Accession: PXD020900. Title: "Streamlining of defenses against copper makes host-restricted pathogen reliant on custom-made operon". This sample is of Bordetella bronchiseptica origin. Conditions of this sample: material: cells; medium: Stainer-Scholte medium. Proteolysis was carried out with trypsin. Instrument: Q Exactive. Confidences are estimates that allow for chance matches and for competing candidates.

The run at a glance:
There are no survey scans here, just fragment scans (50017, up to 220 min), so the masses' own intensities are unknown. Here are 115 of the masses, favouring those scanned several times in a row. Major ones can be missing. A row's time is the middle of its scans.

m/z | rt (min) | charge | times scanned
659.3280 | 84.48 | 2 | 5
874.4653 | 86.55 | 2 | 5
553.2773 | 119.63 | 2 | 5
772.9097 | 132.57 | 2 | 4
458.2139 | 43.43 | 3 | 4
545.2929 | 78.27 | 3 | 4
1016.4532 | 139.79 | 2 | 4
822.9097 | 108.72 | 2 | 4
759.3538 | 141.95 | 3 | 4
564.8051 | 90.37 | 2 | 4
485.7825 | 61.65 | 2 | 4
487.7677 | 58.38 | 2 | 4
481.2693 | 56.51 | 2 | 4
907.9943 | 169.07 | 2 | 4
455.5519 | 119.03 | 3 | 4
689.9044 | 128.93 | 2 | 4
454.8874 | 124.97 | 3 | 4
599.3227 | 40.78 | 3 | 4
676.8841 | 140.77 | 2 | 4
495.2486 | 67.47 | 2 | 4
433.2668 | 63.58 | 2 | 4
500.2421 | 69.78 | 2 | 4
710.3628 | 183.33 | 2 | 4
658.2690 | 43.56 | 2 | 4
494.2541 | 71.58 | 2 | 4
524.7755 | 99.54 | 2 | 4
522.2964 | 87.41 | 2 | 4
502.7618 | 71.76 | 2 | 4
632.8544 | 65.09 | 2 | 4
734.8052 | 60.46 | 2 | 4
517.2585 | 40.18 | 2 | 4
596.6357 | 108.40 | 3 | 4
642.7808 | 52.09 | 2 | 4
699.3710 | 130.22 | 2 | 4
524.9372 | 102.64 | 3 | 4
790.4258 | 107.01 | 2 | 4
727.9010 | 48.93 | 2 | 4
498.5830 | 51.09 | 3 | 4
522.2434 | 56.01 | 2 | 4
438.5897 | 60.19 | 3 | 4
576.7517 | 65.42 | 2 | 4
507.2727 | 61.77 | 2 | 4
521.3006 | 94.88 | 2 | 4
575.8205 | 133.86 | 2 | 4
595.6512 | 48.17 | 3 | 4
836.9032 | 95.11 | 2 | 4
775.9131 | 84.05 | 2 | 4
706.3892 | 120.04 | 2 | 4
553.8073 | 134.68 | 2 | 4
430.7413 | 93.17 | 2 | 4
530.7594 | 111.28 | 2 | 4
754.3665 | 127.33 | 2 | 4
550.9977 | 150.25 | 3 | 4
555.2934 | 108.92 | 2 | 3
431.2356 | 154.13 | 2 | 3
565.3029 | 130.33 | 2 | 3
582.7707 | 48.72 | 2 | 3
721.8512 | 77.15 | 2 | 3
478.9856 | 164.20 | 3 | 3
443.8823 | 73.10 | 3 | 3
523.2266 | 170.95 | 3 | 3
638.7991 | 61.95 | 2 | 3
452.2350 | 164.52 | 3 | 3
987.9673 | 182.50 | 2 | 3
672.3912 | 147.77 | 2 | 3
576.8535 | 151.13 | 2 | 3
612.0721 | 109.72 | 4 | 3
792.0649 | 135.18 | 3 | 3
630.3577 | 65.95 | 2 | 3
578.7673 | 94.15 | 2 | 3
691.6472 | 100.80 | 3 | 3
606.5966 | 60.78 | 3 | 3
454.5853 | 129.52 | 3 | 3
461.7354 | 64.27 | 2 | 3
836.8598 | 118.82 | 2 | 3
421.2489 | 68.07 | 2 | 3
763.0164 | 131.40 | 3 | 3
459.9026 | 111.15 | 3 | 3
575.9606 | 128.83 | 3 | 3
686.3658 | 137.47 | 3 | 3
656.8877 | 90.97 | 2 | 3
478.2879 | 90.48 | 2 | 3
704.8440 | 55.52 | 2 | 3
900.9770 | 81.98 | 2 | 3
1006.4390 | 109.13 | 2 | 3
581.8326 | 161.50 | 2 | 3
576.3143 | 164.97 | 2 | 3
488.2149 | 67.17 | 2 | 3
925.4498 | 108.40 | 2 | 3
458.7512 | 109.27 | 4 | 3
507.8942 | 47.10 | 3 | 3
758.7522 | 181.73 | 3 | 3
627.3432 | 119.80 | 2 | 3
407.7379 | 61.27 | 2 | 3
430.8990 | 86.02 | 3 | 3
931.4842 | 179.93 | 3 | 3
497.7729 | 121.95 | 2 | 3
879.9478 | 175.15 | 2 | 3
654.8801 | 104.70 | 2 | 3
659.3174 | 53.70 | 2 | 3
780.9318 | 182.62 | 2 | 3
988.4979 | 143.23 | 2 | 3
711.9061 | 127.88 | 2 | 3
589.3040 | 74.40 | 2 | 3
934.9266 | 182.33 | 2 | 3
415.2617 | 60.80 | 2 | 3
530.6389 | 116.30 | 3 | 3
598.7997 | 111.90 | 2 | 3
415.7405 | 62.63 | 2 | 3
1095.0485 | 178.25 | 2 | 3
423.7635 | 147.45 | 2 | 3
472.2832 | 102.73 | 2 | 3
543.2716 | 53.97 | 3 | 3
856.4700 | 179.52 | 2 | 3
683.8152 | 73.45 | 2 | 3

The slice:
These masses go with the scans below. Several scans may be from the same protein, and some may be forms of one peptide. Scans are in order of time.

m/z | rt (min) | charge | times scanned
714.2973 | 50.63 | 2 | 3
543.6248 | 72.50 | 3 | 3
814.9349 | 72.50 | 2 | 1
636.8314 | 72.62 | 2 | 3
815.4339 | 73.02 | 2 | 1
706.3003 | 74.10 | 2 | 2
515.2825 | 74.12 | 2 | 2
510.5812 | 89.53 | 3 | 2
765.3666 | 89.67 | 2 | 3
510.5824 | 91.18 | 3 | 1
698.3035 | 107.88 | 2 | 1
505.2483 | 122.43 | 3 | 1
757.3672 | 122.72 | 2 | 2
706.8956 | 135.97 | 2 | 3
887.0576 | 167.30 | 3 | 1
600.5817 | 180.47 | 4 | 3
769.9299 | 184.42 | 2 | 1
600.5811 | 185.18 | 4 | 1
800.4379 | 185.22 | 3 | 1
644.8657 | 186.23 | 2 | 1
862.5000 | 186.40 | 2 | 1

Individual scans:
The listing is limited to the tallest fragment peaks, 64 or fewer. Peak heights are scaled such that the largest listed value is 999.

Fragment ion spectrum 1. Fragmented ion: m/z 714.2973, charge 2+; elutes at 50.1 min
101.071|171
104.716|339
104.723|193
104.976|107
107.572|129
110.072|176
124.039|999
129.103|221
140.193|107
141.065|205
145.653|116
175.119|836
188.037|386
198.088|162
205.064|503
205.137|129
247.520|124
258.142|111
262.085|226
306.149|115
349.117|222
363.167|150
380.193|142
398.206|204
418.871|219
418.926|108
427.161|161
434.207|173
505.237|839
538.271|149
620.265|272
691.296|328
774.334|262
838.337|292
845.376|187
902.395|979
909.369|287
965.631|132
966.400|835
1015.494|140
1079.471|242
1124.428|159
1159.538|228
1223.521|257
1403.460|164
Putative peptide: GM(ox)GSLGAM(ox)ADGSADR
Certainty: 99%
Lower-ranked matches: -
Ion assignments:
- 175.119: y1
- 505.237: y5
- 620.265: y6
- 691.296: y7
- 838.337: y8
- 909.369: y9
- 966.400: y10
- 1079.471: y11
- 1223.521: y13
- 205.064: b2
- 262.085: b3
- 349.117: b4
- 774.334: y8-CH4SO
- 845.376: y9-CH4SO
- 902.395: y10-CH4SO
- 1159.538: y13-CH4SO
- 141.065: b2-CH4SO
- 198.088: b3-CH4SO
- 258.142: int GSL

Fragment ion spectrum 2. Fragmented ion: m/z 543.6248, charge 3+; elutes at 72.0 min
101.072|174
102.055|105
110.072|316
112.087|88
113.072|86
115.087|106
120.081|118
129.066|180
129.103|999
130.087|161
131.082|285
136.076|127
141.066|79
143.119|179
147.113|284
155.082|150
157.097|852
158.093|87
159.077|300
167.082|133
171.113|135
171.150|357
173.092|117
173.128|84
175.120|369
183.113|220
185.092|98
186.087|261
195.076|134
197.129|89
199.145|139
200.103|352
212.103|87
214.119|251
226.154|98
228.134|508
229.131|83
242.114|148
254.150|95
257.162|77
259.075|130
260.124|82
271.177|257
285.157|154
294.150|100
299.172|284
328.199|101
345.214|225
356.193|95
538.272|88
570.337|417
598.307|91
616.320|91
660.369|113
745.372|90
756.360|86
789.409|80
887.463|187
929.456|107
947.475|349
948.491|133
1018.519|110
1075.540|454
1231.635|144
Putative peptide: VGAAVGVGAGTEERVEK
Certainty: 99%
Lower-ranked matches: -
Ion assignments:
- 147.113: y1
- 660.369: y5
- 789.409: y6
- 947.475: y8
- 1018.519: y9
- 1075.540: y10
- 538.272: y10^2
- 1231.635: y12
- 616.320: y12^2
- 157.097: b2
- 228.134: b3
- 299.172: b4
- 130.087: y1-NH3
- 257.162: y4-H2O^2
- 129.103: a2
- 271.177: a4
- 186.087: int GAG
- 200.103: int GAA
- 214.119: int GVG
- 285.157: int GVGA
- 102.055: Imm-E
- 112.087: Imm-R-NH3

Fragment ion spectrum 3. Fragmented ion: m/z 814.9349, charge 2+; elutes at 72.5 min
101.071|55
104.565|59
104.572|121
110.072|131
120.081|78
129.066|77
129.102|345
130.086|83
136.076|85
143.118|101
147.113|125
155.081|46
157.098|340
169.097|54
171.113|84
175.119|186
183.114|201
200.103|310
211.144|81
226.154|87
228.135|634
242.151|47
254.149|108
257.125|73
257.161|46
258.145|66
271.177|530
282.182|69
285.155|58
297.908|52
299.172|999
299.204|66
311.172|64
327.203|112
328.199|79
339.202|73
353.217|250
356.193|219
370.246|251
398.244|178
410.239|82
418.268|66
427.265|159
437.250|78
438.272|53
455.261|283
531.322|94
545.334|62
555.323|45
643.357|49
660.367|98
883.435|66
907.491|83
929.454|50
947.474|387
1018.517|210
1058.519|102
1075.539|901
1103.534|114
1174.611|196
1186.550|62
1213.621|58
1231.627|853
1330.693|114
Same neutral mass as scan 2, in a different charge state. Shared peaks include scan 2's b3, b4, y1, y5, y8, y9, y10 and y12.
Putative peptide: VGAAVGVGAGTEERVEK
Certainty: 99%
Lower-ranked matches: -
Ion assignments:
- 147.113: y1
- 531.322: y4
- 660.367: y5
- 947.474: y8
- 1018.517: y9
- 1075.539: y10
- 1174.611: y11
- 1231.627: y12
- 1330.693: y13
- 157.098: b2
- 228.135: b3
- 299.172: b4
- 398.244: b5
- 455.261: b6
- 130.086: y1-NH3
- 258.145: y2-H2O
- 1058.519: y10-NH3
- 1213.621: y12-H2O
- 437.250: b6-H2O
- 129.102: a2
- 271.177: a4
- 370.246: a5
- 427.265: a6
- 101.071: int GA-CO
- 129.066: int GA
- 143.118: int AV-CO
- 171.113: int AV
- 200.103: int GAA
- 242.151: int AAV
- 285.155: int GVGA
- 327.203: int AVGV

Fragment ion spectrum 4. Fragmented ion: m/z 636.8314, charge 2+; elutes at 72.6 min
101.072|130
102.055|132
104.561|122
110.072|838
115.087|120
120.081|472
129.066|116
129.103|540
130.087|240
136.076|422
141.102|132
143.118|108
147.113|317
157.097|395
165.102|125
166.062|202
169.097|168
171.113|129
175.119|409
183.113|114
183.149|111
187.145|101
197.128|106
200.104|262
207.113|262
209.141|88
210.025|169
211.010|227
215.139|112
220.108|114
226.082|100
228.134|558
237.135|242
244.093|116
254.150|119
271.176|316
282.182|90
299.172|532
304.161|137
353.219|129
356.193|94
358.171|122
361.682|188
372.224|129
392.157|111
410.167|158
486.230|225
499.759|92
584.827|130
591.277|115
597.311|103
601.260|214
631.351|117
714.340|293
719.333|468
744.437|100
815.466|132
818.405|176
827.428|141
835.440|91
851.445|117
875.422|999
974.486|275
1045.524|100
Relative to scan 2, the neutral mass is about 356.20 Da lighter. The peaks in common include that scan's b2, b3 and b4. Shifted by that mass: that scan's y5 to 304.161 (y2 here), y8 to 591.277 (y5 here), y10 to 719.333 (y7 here), y12 to 875.422 (y9 here).
Putative peptide: VGAAVGVGAGTEER
Certainty: 99%
Lower-ranked matches: -
Ion assignments:
- 175.119: y1
- 304.161: y2
- 591.277: y5
- 719.333: y7
- 818.405: y8
- 875.422: y9
- 974.486: y10
- 1045.524: y11
- 157.097: b2
- 228.134: b3
- 299.172: b4
- 129.103: a2
- 271.176: a4
- 200.104: int GAA
- 102.055: Imm-E

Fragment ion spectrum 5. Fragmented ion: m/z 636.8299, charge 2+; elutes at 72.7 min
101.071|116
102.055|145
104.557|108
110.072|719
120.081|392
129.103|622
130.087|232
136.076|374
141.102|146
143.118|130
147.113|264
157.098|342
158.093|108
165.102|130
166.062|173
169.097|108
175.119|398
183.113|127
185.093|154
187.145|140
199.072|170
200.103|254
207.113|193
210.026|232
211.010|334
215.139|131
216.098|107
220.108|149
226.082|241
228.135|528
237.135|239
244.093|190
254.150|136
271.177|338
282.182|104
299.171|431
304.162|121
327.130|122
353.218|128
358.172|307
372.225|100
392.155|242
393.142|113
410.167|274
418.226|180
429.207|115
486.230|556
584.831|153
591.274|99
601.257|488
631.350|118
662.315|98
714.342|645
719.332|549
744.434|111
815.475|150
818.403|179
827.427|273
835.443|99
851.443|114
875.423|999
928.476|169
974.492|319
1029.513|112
The same precursor as scan 4 and at about the same time. Recurring here: that scan's b4, y1, y2, y5, y7, y8, y9 and y10.
Putative peptide: VGAAVGVGAGTEER
Certainty: 99%
Lower-ranked matches: -
Ion assignments:
- 175.119: y1
- 304.162: y2
- 591.274: y5
- 662.315: y6
- 719.332: y7
- 818.403: y8
- 875.423: y9
- 974.492: y10
- 157.098: b2
- 228.135: b3
- 299.171: b4
- 158.093: y1-NH3
- 429.207: y9-H2O^2
- 129.103: a2
- 271.177: a4
- 200.103: int GAA
- 102.055: Imm-E

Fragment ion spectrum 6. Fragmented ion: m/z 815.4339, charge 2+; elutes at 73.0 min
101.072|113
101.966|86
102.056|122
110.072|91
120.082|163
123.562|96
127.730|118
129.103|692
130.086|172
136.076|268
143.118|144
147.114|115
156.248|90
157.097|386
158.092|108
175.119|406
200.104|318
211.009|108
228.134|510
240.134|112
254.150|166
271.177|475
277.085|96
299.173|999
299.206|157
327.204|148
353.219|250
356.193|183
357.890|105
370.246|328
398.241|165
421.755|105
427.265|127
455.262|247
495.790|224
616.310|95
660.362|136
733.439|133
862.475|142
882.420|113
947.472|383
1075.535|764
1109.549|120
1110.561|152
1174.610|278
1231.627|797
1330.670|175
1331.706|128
Putative peptide: VGAAVGVGAGTEERVEK via the M+1 peak
Certainty: 99%
Lower-ranked matches: -
Ion assignments:
- 147.114: y1
- 660.362: y5
- 947.472: y8
- 1075.535: y10
- 1174.610: y11
- 1231.627: y12
- 616.310: y12^2
- 1330.670: y13
- 157.097: b2
- 228.134: b3
- 299.173: b4
- 398.241: b5
- 455.262: b6
- 130.086: y1-NH3
- 129.103: a2
- 271.177: a4
- 370.246: a5
- 427.265: a6
- 200.104: int GAA
- 327.204: int AVGV
- 102.056: Imm-E

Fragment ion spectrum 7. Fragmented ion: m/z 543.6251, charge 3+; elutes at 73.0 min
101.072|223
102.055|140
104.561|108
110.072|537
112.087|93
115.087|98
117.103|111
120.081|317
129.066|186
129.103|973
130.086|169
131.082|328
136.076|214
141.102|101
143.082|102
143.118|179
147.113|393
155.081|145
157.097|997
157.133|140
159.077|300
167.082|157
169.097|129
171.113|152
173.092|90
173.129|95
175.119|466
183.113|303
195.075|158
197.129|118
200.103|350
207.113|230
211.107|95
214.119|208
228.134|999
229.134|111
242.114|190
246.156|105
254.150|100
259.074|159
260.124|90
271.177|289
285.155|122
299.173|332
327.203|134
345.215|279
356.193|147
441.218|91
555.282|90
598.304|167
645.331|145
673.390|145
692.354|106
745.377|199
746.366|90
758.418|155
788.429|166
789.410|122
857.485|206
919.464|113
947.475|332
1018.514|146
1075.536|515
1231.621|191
Same precursor as scan 2. Recurring here: that scan's b3, b4, y1, y6, y8, y9, y10 and y12.
Putative peptide: VGAAVGVGAGTEERVEK
Certainty: 99%
Lower-ranked matches: -
Ion assignments:
- 147.113: y1
- 789.410: y6
- 947.475: y8
- 1018.514: y9
- 1075.536: y10
- 1231.621: y12
- 157.097: b2
- 228.134: b3
- 299.173: b4
- 130.086: y1-NH3
- 129.103: a2
- 271.177: a4
- 200.103: int GAA
- 214.119: int GVG
- 285.155: int GVGA
- 327.203: int AVGV
- 102.055: Imm-E
- 112.087: Imm-R-NH3

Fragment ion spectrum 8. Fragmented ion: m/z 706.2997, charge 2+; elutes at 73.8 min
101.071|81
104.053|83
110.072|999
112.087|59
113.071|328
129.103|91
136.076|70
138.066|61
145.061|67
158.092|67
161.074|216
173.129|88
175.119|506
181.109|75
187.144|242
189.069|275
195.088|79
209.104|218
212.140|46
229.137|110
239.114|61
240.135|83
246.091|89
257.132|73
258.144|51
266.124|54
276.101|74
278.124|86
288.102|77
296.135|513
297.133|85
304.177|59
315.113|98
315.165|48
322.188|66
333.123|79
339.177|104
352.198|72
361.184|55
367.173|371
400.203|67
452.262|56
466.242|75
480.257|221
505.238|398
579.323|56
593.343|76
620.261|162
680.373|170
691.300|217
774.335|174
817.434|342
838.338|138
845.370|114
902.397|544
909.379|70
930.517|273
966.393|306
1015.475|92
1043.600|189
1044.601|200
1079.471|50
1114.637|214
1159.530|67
Against scan 1, this peptide measures about 16.00 Da lighter. Recurring here: that scan's y1, y5, y6, y7, y8, y9, y10 and y11. Moved by the same mass: scan 1's b2 to 189.069, b3 to 246.091, b4 to 333.123.
Putative peptide: GMGSLGAM(ox)ADGSADR
Certainty: 99%
Lower-ranked matches: -
Ion assignments:
- 175.119: y1
- 361.184: y3
- 505.238: y5
- 620.261: y6
- 691.300: y7
- 838.338: y8
- 909.379: y9
- 966.393: y10
- 1079.471: y11
- 189.069: b2
- 246.091: b3
- 333.123: b4
- 158.092: y1-NH3
- 845.370: y9-CH4SO
- 902.397: y10-CH4SO
- 1015.475: y11-CH4SO
- 1159.530: y13-CH4SO
- 315.113: b4-H2O
- 774.335: b9-H2O
- 161.074: a2
- 240.135: int GSL-H2O
- 258.144: int GSL
- 276.101: int MGS
- 315.165: int GSLG
- 104.053: Imm-M
- 112.087: Imm-R-NH3
Likely co-fragmented peptide: TGHALLHTLYQR, 2+, precursor 705.39. Ions: b3 296.135, b4 367.173, y3 466.242, b5 480.257, y4 579.323, b6 593.343, y5 680.373, y6 817.434, y7 930.517, y8 1043.600, y9 1114.637

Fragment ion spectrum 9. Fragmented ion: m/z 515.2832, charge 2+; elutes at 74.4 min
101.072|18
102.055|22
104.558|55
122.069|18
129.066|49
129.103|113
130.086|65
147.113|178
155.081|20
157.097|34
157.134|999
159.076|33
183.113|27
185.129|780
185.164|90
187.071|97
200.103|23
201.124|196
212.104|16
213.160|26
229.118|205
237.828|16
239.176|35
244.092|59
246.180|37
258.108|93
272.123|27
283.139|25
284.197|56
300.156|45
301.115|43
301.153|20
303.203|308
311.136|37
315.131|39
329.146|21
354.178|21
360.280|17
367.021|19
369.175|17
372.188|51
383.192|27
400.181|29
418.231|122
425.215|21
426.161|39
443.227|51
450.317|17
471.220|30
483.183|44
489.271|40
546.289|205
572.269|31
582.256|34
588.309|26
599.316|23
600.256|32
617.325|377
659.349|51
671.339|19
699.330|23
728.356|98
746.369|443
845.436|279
Putative peptide: ALVEAGADGVK
Certainty: 99%
Lower-ranked matches: -
Ion assignments:
- 147.113: y1
- 246.180: y2
- 303.203: y3
- 418.231: y4
- 489.271: y5
- 546.289: y6
- 617.325: y7
- 746.369: y8
- 845.436: y9
- 185.129: b2
- 284.197: b3
- 129.103: y1-H2O
- 130.086: y1-NH3
- 599.316: y7-H2O
- 728.356: y8-H2O
- 157.134: a2
- 101.072: int AG-CO
- 129.066: int AG
- 157.097: int GV
- 159.076: int AD-CO
- 185.164: int LV-CO
- 187.071: int AD
- 200.103: int AGA
- 201.124: int VE-CO
- 213.160: int LV
- 229.118: int VE
- 244.092: int GAD
- 258.108: int EAG
- 272.123: int DGV
- 300.156: int VEA
- 301.115: int GADG
- 315.131: int AGAD
- 329.146: int EAGA
- 102.055: Imm-E

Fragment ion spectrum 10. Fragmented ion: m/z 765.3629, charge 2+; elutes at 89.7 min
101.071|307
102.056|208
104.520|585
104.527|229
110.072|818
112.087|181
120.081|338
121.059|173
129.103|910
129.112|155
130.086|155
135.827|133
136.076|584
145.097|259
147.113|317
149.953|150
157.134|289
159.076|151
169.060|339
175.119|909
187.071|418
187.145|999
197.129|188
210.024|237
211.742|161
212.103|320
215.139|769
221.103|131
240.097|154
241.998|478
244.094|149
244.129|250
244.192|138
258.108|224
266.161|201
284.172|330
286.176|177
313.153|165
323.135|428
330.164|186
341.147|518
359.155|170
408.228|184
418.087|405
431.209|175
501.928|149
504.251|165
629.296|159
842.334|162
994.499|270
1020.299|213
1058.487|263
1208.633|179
Putative peptide: EGATLDEAQALM(ox)HK
Certainty: 99%
Lower-ranked matches: -
Ion assignments:
- 147.113: y1
- 284.172: y2
- 431.209: y3
- 1058.487: y9
- 187.071: b2
- 258.108: b3
- 359.155: b4
- 129.103: y1-H2O
- 130.086: y1-NH3
- 266.161: y2-H2O
- 994.499: y9-CH4SO
- 1208.633: y11-CH4SO
- 169.060: b2-H2O
- 240.097: b3-H2O
- 341.147: b4-H2O
- 102.056: a1
- 159.076: a2
- 286.176: int ATL
- 330.164: int TLD
- 101.071: Imm-Q
- 110.072: Imm-H

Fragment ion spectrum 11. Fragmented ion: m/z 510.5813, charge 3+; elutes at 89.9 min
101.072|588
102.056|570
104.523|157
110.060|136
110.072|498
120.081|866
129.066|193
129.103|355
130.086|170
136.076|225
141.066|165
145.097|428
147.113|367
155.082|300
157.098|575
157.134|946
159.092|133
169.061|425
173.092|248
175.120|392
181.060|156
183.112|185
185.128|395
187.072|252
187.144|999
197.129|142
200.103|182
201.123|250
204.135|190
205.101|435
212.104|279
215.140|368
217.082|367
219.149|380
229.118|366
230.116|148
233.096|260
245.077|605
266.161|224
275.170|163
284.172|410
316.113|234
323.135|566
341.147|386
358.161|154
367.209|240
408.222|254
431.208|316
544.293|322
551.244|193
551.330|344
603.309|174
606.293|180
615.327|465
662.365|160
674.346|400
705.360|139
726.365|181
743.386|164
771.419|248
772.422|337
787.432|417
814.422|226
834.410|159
Same neutral mass as scan 10, in a different charge state and at about the same time. The peaks in common include that scan's b2, y1, y2 and y3.
Putative peptide: EGATLDEAQALM(ox)HK
Certainty: 99%
Lower-ranked matches: -
Ion assignments:
- 147.113: y1
- 284.172: y2
- 431.208: y3
- 544.293: y4
- 615.327: y5
- 743.386: y6
- 814.422: y7
- 187.072: b2
- 129.103: y1-H2O
- 130.086: y1-NH3
- 266.161: y2-H2O
- 367.209: y3-CH4SO
- 551.330: y5-CH4SO
- 726.365: y6-NH3
- 169.061: b2-H2O
- 341.147: b4-H2O
- 102.056: a1
- 230.116: a3
- 316.113: int DEA
- 358.161: int LDE
- 101.072: Imm-Q
- 110.072: Imm-H

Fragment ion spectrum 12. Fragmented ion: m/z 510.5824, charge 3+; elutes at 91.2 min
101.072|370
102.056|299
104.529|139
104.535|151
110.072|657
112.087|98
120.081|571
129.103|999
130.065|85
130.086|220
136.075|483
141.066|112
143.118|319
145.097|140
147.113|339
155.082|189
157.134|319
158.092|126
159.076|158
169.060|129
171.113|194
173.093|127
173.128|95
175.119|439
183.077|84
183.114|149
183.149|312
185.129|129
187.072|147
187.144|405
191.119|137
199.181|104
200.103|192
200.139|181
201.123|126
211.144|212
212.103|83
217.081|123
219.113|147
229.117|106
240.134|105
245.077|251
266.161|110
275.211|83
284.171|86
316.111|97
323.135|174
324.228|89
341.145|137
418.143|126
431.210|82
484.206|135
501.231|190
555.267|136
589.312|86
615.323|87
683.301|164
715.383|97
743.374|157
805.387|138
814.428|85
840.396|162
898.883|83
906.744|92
The same precursor as scan 11. Recurring here: scan 11's b2, y1, y2, y3, y5, y6 and y7.
Putative peptide: EGATLDEAQALM(ox)HK
Certainty: 99%
Lower-ranked matches: -
Ion assignments:
- 147.113: y1
- 284.171: y2
- 431.210: y3
- 615.323: y5
- 743.374: y6
- 814.428: y7
- 187.072: b2
- 129.103: y1-H2O
- 130.086: y1-NH3
- 266.161: y2-H2O
- 169.060: b2-H2O
- 341.145: b4-H2O
- 683.301: b13-H2O^2
- 102.056: a1
- 159.076: a2
- 101.072: Imm-Q
- 110.072: Imm-H

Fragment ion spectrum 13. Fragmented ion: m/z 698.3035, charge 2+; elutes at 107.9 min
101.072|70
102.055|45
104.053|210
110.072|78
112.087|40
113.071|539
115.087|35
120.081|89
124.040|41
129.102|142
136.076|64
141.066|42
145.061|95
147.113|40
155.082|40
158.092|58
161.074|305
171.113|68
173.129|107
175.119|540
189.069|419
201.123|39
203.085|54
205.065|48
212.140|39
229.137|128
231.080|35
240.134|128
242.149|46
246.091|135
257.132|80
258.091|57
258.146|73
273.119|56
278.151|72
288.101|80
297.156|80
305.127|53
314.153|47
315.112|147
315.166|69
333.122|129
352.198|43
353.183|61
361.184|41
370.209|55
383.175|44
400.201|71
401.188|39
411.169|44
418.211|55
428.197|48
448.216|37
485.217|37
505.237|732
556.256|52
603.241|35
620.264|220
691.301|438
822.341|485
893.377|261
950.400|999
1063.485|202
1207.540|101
Against scan 8, this peptide measures about 15.99 Da lighter. Recurring here: that scan's b2, b3, b4, y1, y3, y5, y6 and y7. Moved by the same mass: that scan's y8 to 822.341, y9 to 893.377, y10 to 950.400, y11 to 1063.485.
Putative peptide: GMGSLGAMADGSADR
Certainty: 99%
Lower-ranked matches: -
Ion assignments:
- 175.119: y1
- 361.184: y3
- 448.216: y4
- 505.237: y5
- 620.264: y6
- 691.301: y7
- 822.341: y8
- 893.377: y9
- 950.400: y10
- 1063.485: y11
- 1207.540: y13
- 189.069: b2
- 246.091: b3
- 333.122: b4
- 158.092: y1-NH3
- 273.119: y2-NH3
- 603.241: y6-NH3
- 315.112: b4-H2O
- 428.197: b5-H2O
- 485.217: b6-H2O
- 556.256: b7-H2O
- 161.074: a2
- 305.127: a4
- 145.061: int GS
- 171.113: int LG
- 173.129: int SL-CO
- 201.123: int SL
- 203.085: int AM
- 240.134: int GSL-H2O
- 242.149: int LGA
- 258.146: int GSL
- 315.166: int GSLG
- 104.053: Imm-M
- 112.087: Imm-R-NH3

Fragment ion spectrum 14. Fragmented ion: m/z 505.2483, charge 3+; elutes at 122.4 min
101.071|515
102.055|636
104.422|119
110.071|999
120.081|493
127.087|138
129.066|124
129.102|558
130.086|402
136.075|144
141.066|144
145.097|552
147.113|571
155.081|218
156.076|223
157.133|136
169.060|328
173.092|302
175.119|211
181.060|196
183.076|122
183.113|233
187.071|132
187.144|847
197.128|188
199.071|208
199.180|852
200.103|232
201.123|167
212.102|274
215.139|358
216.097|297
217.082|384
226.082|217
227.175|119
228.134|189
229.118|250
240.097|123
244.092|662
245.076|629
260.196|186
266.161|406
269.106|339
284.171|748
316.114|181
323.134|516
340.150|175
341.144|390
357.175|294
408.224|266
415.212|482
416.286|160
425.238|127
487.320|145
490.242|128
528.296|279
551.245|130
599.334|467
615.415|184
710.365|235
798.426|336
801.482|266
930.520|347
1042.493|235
Against scan 10, the neutral mass is about 15.99 Da lighter. Recurring here: that scan's b2, y1 and y2. Moved by the same mass: scan 10's y3 to 415.212, y9 to 1042.493.
Putative peptide: EGATLDEAQALMHK
Certainty: 99%
Lower-ranked matches: -
Ion assignments:
- 147.113: y1
- 284.171: y2
- 415.212: y3
- 528.296: y4
- 599.334: y5
- 798.426: y7
- 1042.493: y9
- 187.071: b2
- 129.102: y1-H2O
- 130.086: y1-NH3
- 266.161: y2-H2O
- 710.365: y6-NH3
- 169.060: b2-H2O
- 240.097: b3-H2O
- 341.144: b4-H2O
- 102.055: a1
- 316.114: int DEA
- 101.071: Imm-Q
- 110.071: Imm-H

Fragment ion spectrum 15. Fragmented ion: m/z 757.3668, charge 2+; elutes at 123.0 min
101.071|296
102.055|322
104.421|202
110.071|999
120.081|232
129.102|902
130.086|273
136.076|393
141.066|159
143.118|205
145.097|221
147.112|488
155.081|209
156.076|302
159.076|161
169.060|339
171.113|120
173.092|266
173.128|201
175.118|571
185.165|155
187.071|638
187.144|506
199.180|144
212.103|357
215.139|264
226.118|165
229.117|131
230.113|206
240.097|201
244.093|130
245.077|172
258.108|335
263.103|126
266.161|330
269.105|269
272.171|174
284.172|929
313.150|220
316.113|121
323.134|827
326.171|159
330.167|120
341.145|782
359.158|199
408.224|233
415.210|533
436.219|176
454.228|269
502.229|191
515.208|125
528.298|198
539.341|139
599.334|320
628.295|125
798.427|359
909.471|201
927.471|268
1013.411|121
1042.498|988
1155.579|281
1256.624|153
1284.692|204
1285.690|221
The same neutral mass as scan 14, at another charge. Recurring here: that scan's b2, y1, y2, y3, y4, y5, y7 and y9.
Putative peptide: EGATLDEAQALMHK
Certainty: 99%
Lower-ranked matches: -
Ion assignments:
- 147.112: y1
- 284.172: y2
- 415.210: y3
- 528.298: y4
- 599.334: y5
- 798.427: y7
- 927.471: y8
- 1042.498: y9
- 1155.579: y10
- 1256.624: y11
- 187.071: b2
- 258.108: b3
- 359.158: b4
- 129.102: y1-H2O
- 130.086: y1-NH3
- 266.161: y2-H2O
- 169.060: b2-H2O
- 240.097: b3-H2O
- 341.145: b4-H2O
- 454.228: b5-H2O
- 102.055: a1
- 159.076: a2
- 230.113: a3
- 145.097: int AT-CO
- 155.081: int AT-H2O
- 173.092: int AT
- 187.144: int TL-CO
- 215.139: int TL
- 229.117: int LD
- 245.077: int DE
- 269.105: int MH
- 316.113: int DEA
- 330.167: int TLD
- 101.071: Imm-Q
- 110.071: Imm-H

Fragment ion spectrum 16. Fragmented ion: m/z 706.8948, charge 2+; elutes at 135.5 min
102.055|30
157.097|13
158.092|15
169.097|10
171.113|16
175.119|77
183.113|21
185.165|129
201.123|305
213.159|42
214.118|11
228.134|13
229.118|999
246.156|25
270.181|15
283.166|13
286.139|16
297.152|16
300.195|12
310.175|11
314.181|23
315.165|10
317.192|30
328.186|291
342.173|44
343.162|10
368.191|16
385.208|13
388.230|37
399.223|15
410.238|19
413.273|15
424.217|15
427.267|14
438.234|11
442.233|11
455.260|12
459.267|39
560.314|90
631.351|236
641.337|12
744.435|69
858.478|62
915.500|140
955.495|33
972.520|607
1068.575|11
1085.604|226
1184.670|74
Putative peptide: VEVIGGNIATAAAAR
Certainty: 99%
Lower-ranked matches: -
Ion assignments:
- 175.119: y1
- 246.156: y2
- 317.192: y3
- 388.230: y4
- 459.267: y5
- 560.314: y6
- 631.351: y7
- 744.435: y8
- 858.478: y9
- 915.500: y10
- 972.520: y11
- 1085.604: y12
- 1184.670: y13
- 229.118: b2
- 328.186: b3
- 158.092: y1-NH3
- 955.495: y11-NH3
- 1068.575: y12-NH3
- 310.175: b3-H2O
- 201.123: a2
- 300.195: a3
- 171.113: int IG
- 185.165: int VI-CO
- 213.159: int VI
- 214.118: int AAA
- 228.134: int NI
- 270.181: int VIG
- 315.165: int ATAA
- 399.223: int EVIG
- 102.055: Imm-E

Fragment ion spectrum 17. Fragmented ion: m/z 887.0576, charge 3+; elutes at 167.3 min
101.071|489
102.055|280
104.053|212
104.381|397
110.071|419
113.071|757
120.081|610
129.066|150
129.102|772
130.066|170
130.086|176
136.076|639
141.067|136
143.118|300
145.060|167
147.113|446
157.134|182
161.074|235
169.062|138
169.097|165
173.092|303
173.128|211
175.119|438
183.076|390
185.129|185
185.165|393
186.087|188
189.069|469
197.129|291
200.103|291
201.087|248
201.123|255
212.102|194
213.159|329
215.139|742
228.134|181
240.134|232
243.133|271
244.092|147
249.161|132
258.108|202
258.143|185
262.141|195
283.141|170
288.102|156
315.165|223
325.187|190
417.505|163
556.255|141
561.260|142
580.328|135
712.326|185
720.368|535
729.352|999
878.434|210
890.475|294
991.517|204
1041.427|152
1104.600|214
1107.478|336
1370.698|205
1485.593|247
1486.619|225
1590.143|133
Putative peptide: GMGSLGAMADGSADRYFQDPANNADK
Certainty: 60%
Lower-ranked matches: -
Ion assignments:
- 147.113: y1
- 262.141: y2
- 561.260: y5
- 729.352: y7
- 1107.478: y21^2
- 189.069: b2
- 129.102: y1-H2O
- 130.086: y1-NH3
- 315.165: y3-H2O
- 712.326: y7-NH3
- 556.255: b7-H2O
- 1041.427: b21-NH3^2
- 161.074: a2
- 240.134: int GSL-H2O
- 244.092: int ADG
- 258.143: int GSL
- 283.141: int PAN
- 101.071: Imm-Q
- 104.053: Imm-M
- 120.081: Imm-F
- 136.076: Imm-Y

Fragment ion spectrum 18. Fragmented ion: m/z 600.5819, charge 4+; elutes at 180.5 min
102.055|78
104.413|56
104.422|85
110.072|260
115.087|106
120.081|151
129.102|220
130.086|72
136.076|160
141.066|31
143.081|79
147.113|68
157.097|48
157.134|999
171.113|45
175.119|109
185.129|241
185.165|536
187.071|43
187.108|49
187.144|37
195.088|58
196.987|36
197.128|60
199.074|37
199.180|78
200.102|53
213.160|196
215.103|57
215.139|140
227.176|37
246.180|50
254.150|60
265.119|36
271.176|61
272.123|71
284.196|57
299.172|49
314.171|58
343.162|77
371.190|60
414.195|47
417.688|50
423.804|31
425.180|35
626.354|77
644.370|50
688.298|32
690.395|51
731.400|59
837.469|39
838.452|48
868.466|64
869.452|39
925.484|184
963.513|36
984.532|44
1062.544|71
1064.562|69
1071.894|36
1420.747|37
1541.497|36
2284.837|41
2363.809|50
Putative peptide: LVAAGVDVIIVDTAHGHSAGVLER
Certainty: 90%
Lower-ranked matches: -
Ion assignments:
- 175.119: y1
- 644.370: y6
- 731.400: y7
- 868.466: y8
- 925.484: y9
- 1062.544: y10
- 213.160: b2
- 284.196: b3
- 626.354: b7
- 314.171: y6-NH3^2
- 869.452: b18-H2O^2
- 185.165: a2
- 200.102: int AAG
- 272.123: int GVD
- 299.172: int VAAG
- 343.162: int AGVD
- 371.190: int GVDV
- 425.180: int DTAH
- 102.055: Imm-E
- 110.072: Imm-H

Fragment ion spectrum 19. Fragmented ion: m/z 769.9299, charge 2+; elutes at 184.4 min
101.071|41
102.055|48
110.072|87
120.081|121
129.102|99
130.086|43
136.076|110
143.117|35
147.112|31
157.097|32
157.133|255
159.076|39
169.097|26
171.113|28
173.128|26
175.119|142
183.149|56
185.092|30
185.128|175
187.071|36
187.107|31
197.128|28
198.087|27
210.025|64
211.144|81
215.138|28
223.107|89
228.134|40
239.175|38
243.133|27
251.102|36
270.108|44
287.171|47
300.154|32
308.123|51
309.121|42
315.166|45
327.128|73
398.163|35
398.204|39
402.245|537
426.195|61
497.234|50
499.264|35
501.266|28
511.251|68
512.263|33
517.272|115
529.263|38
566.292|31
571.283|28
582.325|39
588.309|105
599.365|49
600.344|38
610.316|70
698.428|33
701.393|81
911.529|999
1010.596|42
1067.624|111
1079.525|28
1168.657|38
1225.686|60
Putative peptide: ALEGTGVPLIADGGIR
Certainty: 99%
Lower-ranked matches: -
Ion assignments:
- 175.119: y1
- 402.245: y4
- 517.272: y5
- 588.309: y6
- 701.393: y7
- 911.529: y9
- 1010.596: y10
- 1067.624: y11
- 1168.657: y12
- 1225.686: y13
- 185.128: b2
- 529.263: b6
- 499.264: y5-H2O
- 571.283: y6-NH3
- 511.251: b6-H2O
- 610.316: b7-H2O
- 157.133: a2
- 501.266: a6
- 129.102: int GV-CO
- 143.117: int GI-CO
- 157.097: int GV
- 159.076: int GT
- 171.113: int GI
- 183.149: int PL-CO
- 187.071: int EG
- 197.128: int VP
- 211.144: int PL
- 215.138: int LE-CO
- 228.134: int GGI
- 243.133: int LE
- 300.154: int LEG
- 315.166: int GTGV
- 102.055: Imm-E

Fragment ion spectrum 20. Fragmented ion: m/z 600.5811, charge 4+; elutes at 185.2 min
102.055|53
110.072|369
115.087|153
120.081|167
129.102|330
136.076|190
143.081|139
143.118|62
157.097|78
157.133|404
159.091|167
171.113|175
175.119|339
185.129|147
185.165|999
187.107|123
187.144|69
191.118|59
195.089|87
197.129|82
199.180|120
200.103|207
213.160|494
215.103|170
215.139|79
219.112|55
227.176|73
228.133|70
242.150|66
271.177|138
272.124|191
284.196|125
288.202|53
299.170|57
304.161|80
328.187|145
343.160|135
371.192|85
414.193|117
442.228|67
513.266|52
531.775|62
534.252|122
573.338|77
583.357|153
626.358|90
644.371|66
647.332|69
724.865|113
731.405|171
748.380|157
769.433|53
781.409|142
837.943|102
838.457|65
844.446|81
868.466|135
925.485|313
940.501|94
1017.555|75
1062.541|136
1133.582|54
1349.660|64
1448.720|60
The same precursor as scan 18, but 5 min later. The peaks in common include scan 18's b2, b3, y1, y6, y7, y8, y9 and y10.
Putative peptide: LVAAGVDVIIVDTAHGHSAGVLER
Certainty: 99%
Lower-ranked matches: -
Ion assignments:
- 175.119: y1
- 304.161: y2
- 573.338: y5
- 644.371: y6
- 731.405: y7
- 868.466: y8
- 925.485: y9
- 1062.541: y10
- 531.775: y10^2
- 1133.582: y11
- 1349.660: y13
- 1448.720: y14
- 724.865: y14^2
- 781.409: y15^2
- 837.943: y16^2
- 213.160: b2
- 284.196: b3
- 185.165: a2
- 115.087: int AA-CO
- 129.102: int GV-CO
- 143.081: int AA
- 143.118: int VA-CO
- 157.097: int GV
- 171.113: int VA
- 187.107: int VD-CO
- 195.089: int HG
- 199.180: int II-CO
- 200.103: int AAG
- 215.103: int VD
- 227.176: int II
- 228.133: int AGV
- 242.150: int VAA
- 272.124: int GVD
- 299.170: int VAAG
- 328.187: int DVI
- 343.160: int AGVD
- 371.192: int GVDV
- 102.055: Imm-E
- 110.072: Imm-H

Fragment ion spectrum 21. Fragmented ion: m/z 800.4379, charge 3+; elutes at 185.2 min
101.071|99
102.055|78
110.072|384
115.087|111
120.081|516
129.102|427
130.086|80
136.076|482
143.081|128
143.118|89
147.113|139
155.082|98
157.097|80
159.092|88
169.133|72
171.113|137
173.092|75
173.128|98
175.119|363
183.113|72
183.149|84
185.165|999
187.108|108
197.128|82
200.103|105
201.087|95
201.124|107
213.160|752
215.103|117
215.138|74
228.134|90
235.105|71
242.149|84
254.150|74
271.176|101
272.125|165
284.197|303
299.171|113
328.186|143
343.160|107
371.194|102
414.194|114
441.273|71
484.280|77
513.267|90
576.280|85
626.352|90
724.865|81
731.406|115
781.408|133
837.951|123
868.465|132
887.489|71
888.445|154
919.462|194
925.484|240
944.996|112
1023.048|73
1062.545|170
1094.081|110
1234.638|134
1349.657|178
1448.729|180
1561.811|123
Same neutral mass as scan 20, in a different charge state and at about the same time. Recurring here: that scan's y8, y9, y10, y13, y14, y14^2, y15^2 and y16^2.
Putative peptide: LVAAGVDVIIVDTAHGHSAGVLER
Certainty: 99%
Lower-ranked matches: -
Ion assignments:
- 175.119: y1
- 731.406: y7
- 868.465: y8
- 925.484: y9
- 1062.545: y10
- 1234.638: y12
- 1349.657: y13
- 1448.729: y14
- 724.865: y14^2
- 1561.811: y15
- 781.408: y15^2
- 837.951: y16^2
- 887.489: y17^2
- 944.996: y18^2
- 1023.048: y20^2
- 1094.081: y22^2
- 213.160: b2
- 284.197: b3
- 626.352: b7
- 185.165: a2
- 115.087: int AA-CO
- 129.102: int GV-CO
- 143.081: int AA
- 143.118: int VA-CO
- 155.082: int TA-H2O
- 157.097: int GV
- 171.113: int VA
- 173.092: int TA
- 187.108: int VD-CO
- 200.103: int AAG
- 215.103: int VD
- 228.134: int AGV
- 242.149: int VAA
- 272.125: int GVD
- 299.171: int VAAG
- 328.186: int DVI
- 343.160: int AGVD
- 371.194: int GVDV
- 441.273: int DVII
- 102.055: Imm-E
- 110.072: Imm-H

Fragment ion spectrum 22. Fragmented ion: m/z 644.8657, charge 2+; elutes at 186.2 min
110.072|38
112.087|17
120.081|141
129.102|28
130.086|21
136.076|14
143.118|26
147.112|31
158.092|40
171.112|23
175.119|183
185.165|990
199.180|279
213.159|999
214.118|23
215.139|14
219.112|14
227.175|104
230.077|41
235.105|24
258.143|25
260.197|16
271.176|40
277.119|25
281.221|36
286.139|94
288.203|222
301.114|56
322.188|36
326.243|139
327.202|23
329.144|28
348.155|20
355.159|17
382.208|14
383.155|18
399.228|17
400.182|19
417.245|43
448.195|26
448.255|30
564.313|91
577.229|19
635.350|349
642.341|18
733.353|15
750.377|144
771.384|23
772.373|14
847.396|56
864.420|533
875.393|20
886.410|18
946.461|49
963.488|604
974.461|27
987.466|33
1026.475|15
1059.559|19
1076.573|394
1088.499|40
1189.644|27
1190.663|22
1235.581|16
Putative peptide: VLIVNDAFELR
Certainty: 99%
Lower-ranked matches: -
Ion assignments:
- 175.119: y1
- 288.203: y2
- 417.245: y3
- 564.313: y4
- 635.350: y5
- 750.377: y6
- 864.420: y7
- 963.488: y8
- 1076.573: y9
- 213.159: b2
- 326.243: b3
- 158.092: y1-NH3
- 271.176: y2-NH3
- 733.353: y6-NH3
- 847.396: y7-NH3
- 946.461: y8-NH3
- 185.165: a2
- 199.180: int LI-CO
- 214.118: int VN
- 219.112: int AF
- 227.175: int LI
- 230.077: int ND
- 277.119: int FE
- 301.114: int NDA
- 327.202: int IVN
- 329.144: int VND
- 348.155: int AFE
- 400.182: int VNDA
- 112.087: Imm-R-NH3
- 120.081: Imm-F

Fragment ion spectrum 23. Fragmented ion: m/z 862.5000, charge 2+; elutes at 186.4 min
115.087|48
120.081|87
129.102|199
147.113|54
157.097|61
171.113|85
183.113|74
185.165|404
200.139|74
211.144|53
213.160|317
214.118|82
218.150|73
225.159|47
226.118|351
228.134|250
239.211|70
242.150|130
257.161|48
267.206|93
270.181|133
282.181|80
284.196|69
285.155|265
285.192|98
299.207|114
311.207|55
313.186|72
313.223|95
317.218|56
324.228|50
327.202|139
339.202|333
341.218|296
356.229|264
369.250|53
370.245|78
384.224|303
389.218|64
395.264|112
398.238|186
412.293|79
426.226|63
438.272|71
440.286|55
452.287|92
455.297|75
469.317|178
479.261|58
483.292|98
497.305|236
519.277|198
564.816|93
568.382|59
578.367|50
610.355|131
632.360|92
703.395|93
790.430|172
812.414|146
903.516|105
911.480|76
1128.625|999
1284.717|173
Putative peptide: IVAGVGVPQISAISDVAK
Certainty: 99%
Lower-ranked matches: -
Ion assignments:
- 147.113: y1
- 218.150: y2
- 317.218: y3
- 519.277: y5
- 632.360: y6
- 703.395: y7
- 790.430: y8
- 903.516: y9
- 1128.625: y11
- 564.816: y11^2
- 1284.717: y13
- 213.160: b2
- 284.196: b3
- 341.218: b4
- 440.286: b5
- 497.305: b6
- 129.102: y1-H2O
- 200.139: y2-H2O
- 299.207: y3-H2O
- 578.367: b7-H2O
- 185.165: a2
- 313.223: a4
- 412.293: a5
- 214.118: int GVG
- 228.134: int VAG
- 285.155: int AGVG
- 313.186: int GVGV
- 327.202: int VAGV
- 339.202: int PQI
- 438.272: int VPQI
- 610.355: int PQISAI

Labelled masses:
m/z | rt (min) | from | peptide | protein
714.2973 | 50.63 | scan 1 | GM(ox)GSLGAM(ox)ADGSADR | guaB
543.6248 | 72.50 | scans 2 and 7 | VGAAVGVGAGTEERVEK | guaB
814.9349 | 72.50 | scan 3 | VGAAVGVGAGTEERVEK | guaB
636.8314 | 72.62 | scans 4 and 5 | VGAAVGVGAGTEER | guaB
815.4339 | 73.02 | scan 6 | VGAAVGVGAGTEERVEK via the M+1 peak | guaB
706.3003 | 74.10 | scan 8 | GMGSLGAM(ox)ADGSADR | guaB
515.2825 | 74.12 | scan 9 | ALVEAGADGVK | guaB
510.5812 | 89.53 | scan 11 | EGATLDEAQALM(ox)HK | guaB
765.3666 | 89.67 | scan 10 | EGATLDEAQALM(ox)HK | guaB
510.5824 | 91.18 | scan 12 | EGATLDEAQALM(ox)HK | guaB
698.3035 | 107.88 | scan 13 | GMGSLGAMADGSADR | guaB
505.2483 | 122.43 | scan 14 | EGATLDEAQALMHK | guaB
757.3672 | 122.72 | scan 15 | EGATLDEAQALMHK | guaB
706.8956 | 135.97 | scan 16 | VEVIGGNIATAAAAR | guaB
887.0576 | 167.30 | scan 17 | GMGSLGAMADGSADRYFQDPANNADK (uncertain) | guaB, if the peptide is right
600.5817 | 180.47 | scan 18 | LVAAGVDVIIVDTAHGHSAGVLER | guaB
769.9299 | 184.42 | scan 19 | ALEGTGVPLIADGGIR | guaB
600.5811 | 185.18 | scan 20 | LVAAGVDVIIVDTAHGHSAGVLER | guaB
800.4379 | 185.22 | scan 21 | LVAAGVDVIIVDTAHGHSAGVLER | guaB
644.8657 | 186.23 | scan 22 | VLIVNDAFELR | guaB
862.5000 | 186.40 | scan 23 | IVAGVGVPQISAISDVAK | guaB

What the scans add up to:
- Scans 1, 2, 3, 4, 5, 6, 7, 8, 9, 10, 11, 12, 13, 14, 15, 16, 18, 19, 20, 21, 22 and 23: 10 peptides of Inosine-5'-monophosphate dehydrogenase (guaB, A0ABR4REA7). These scans cover residues 162-175, 181-191, 218-258, 269-294, 307-340 and 385-399 of its 486 residues. Scan 17 may belong here too.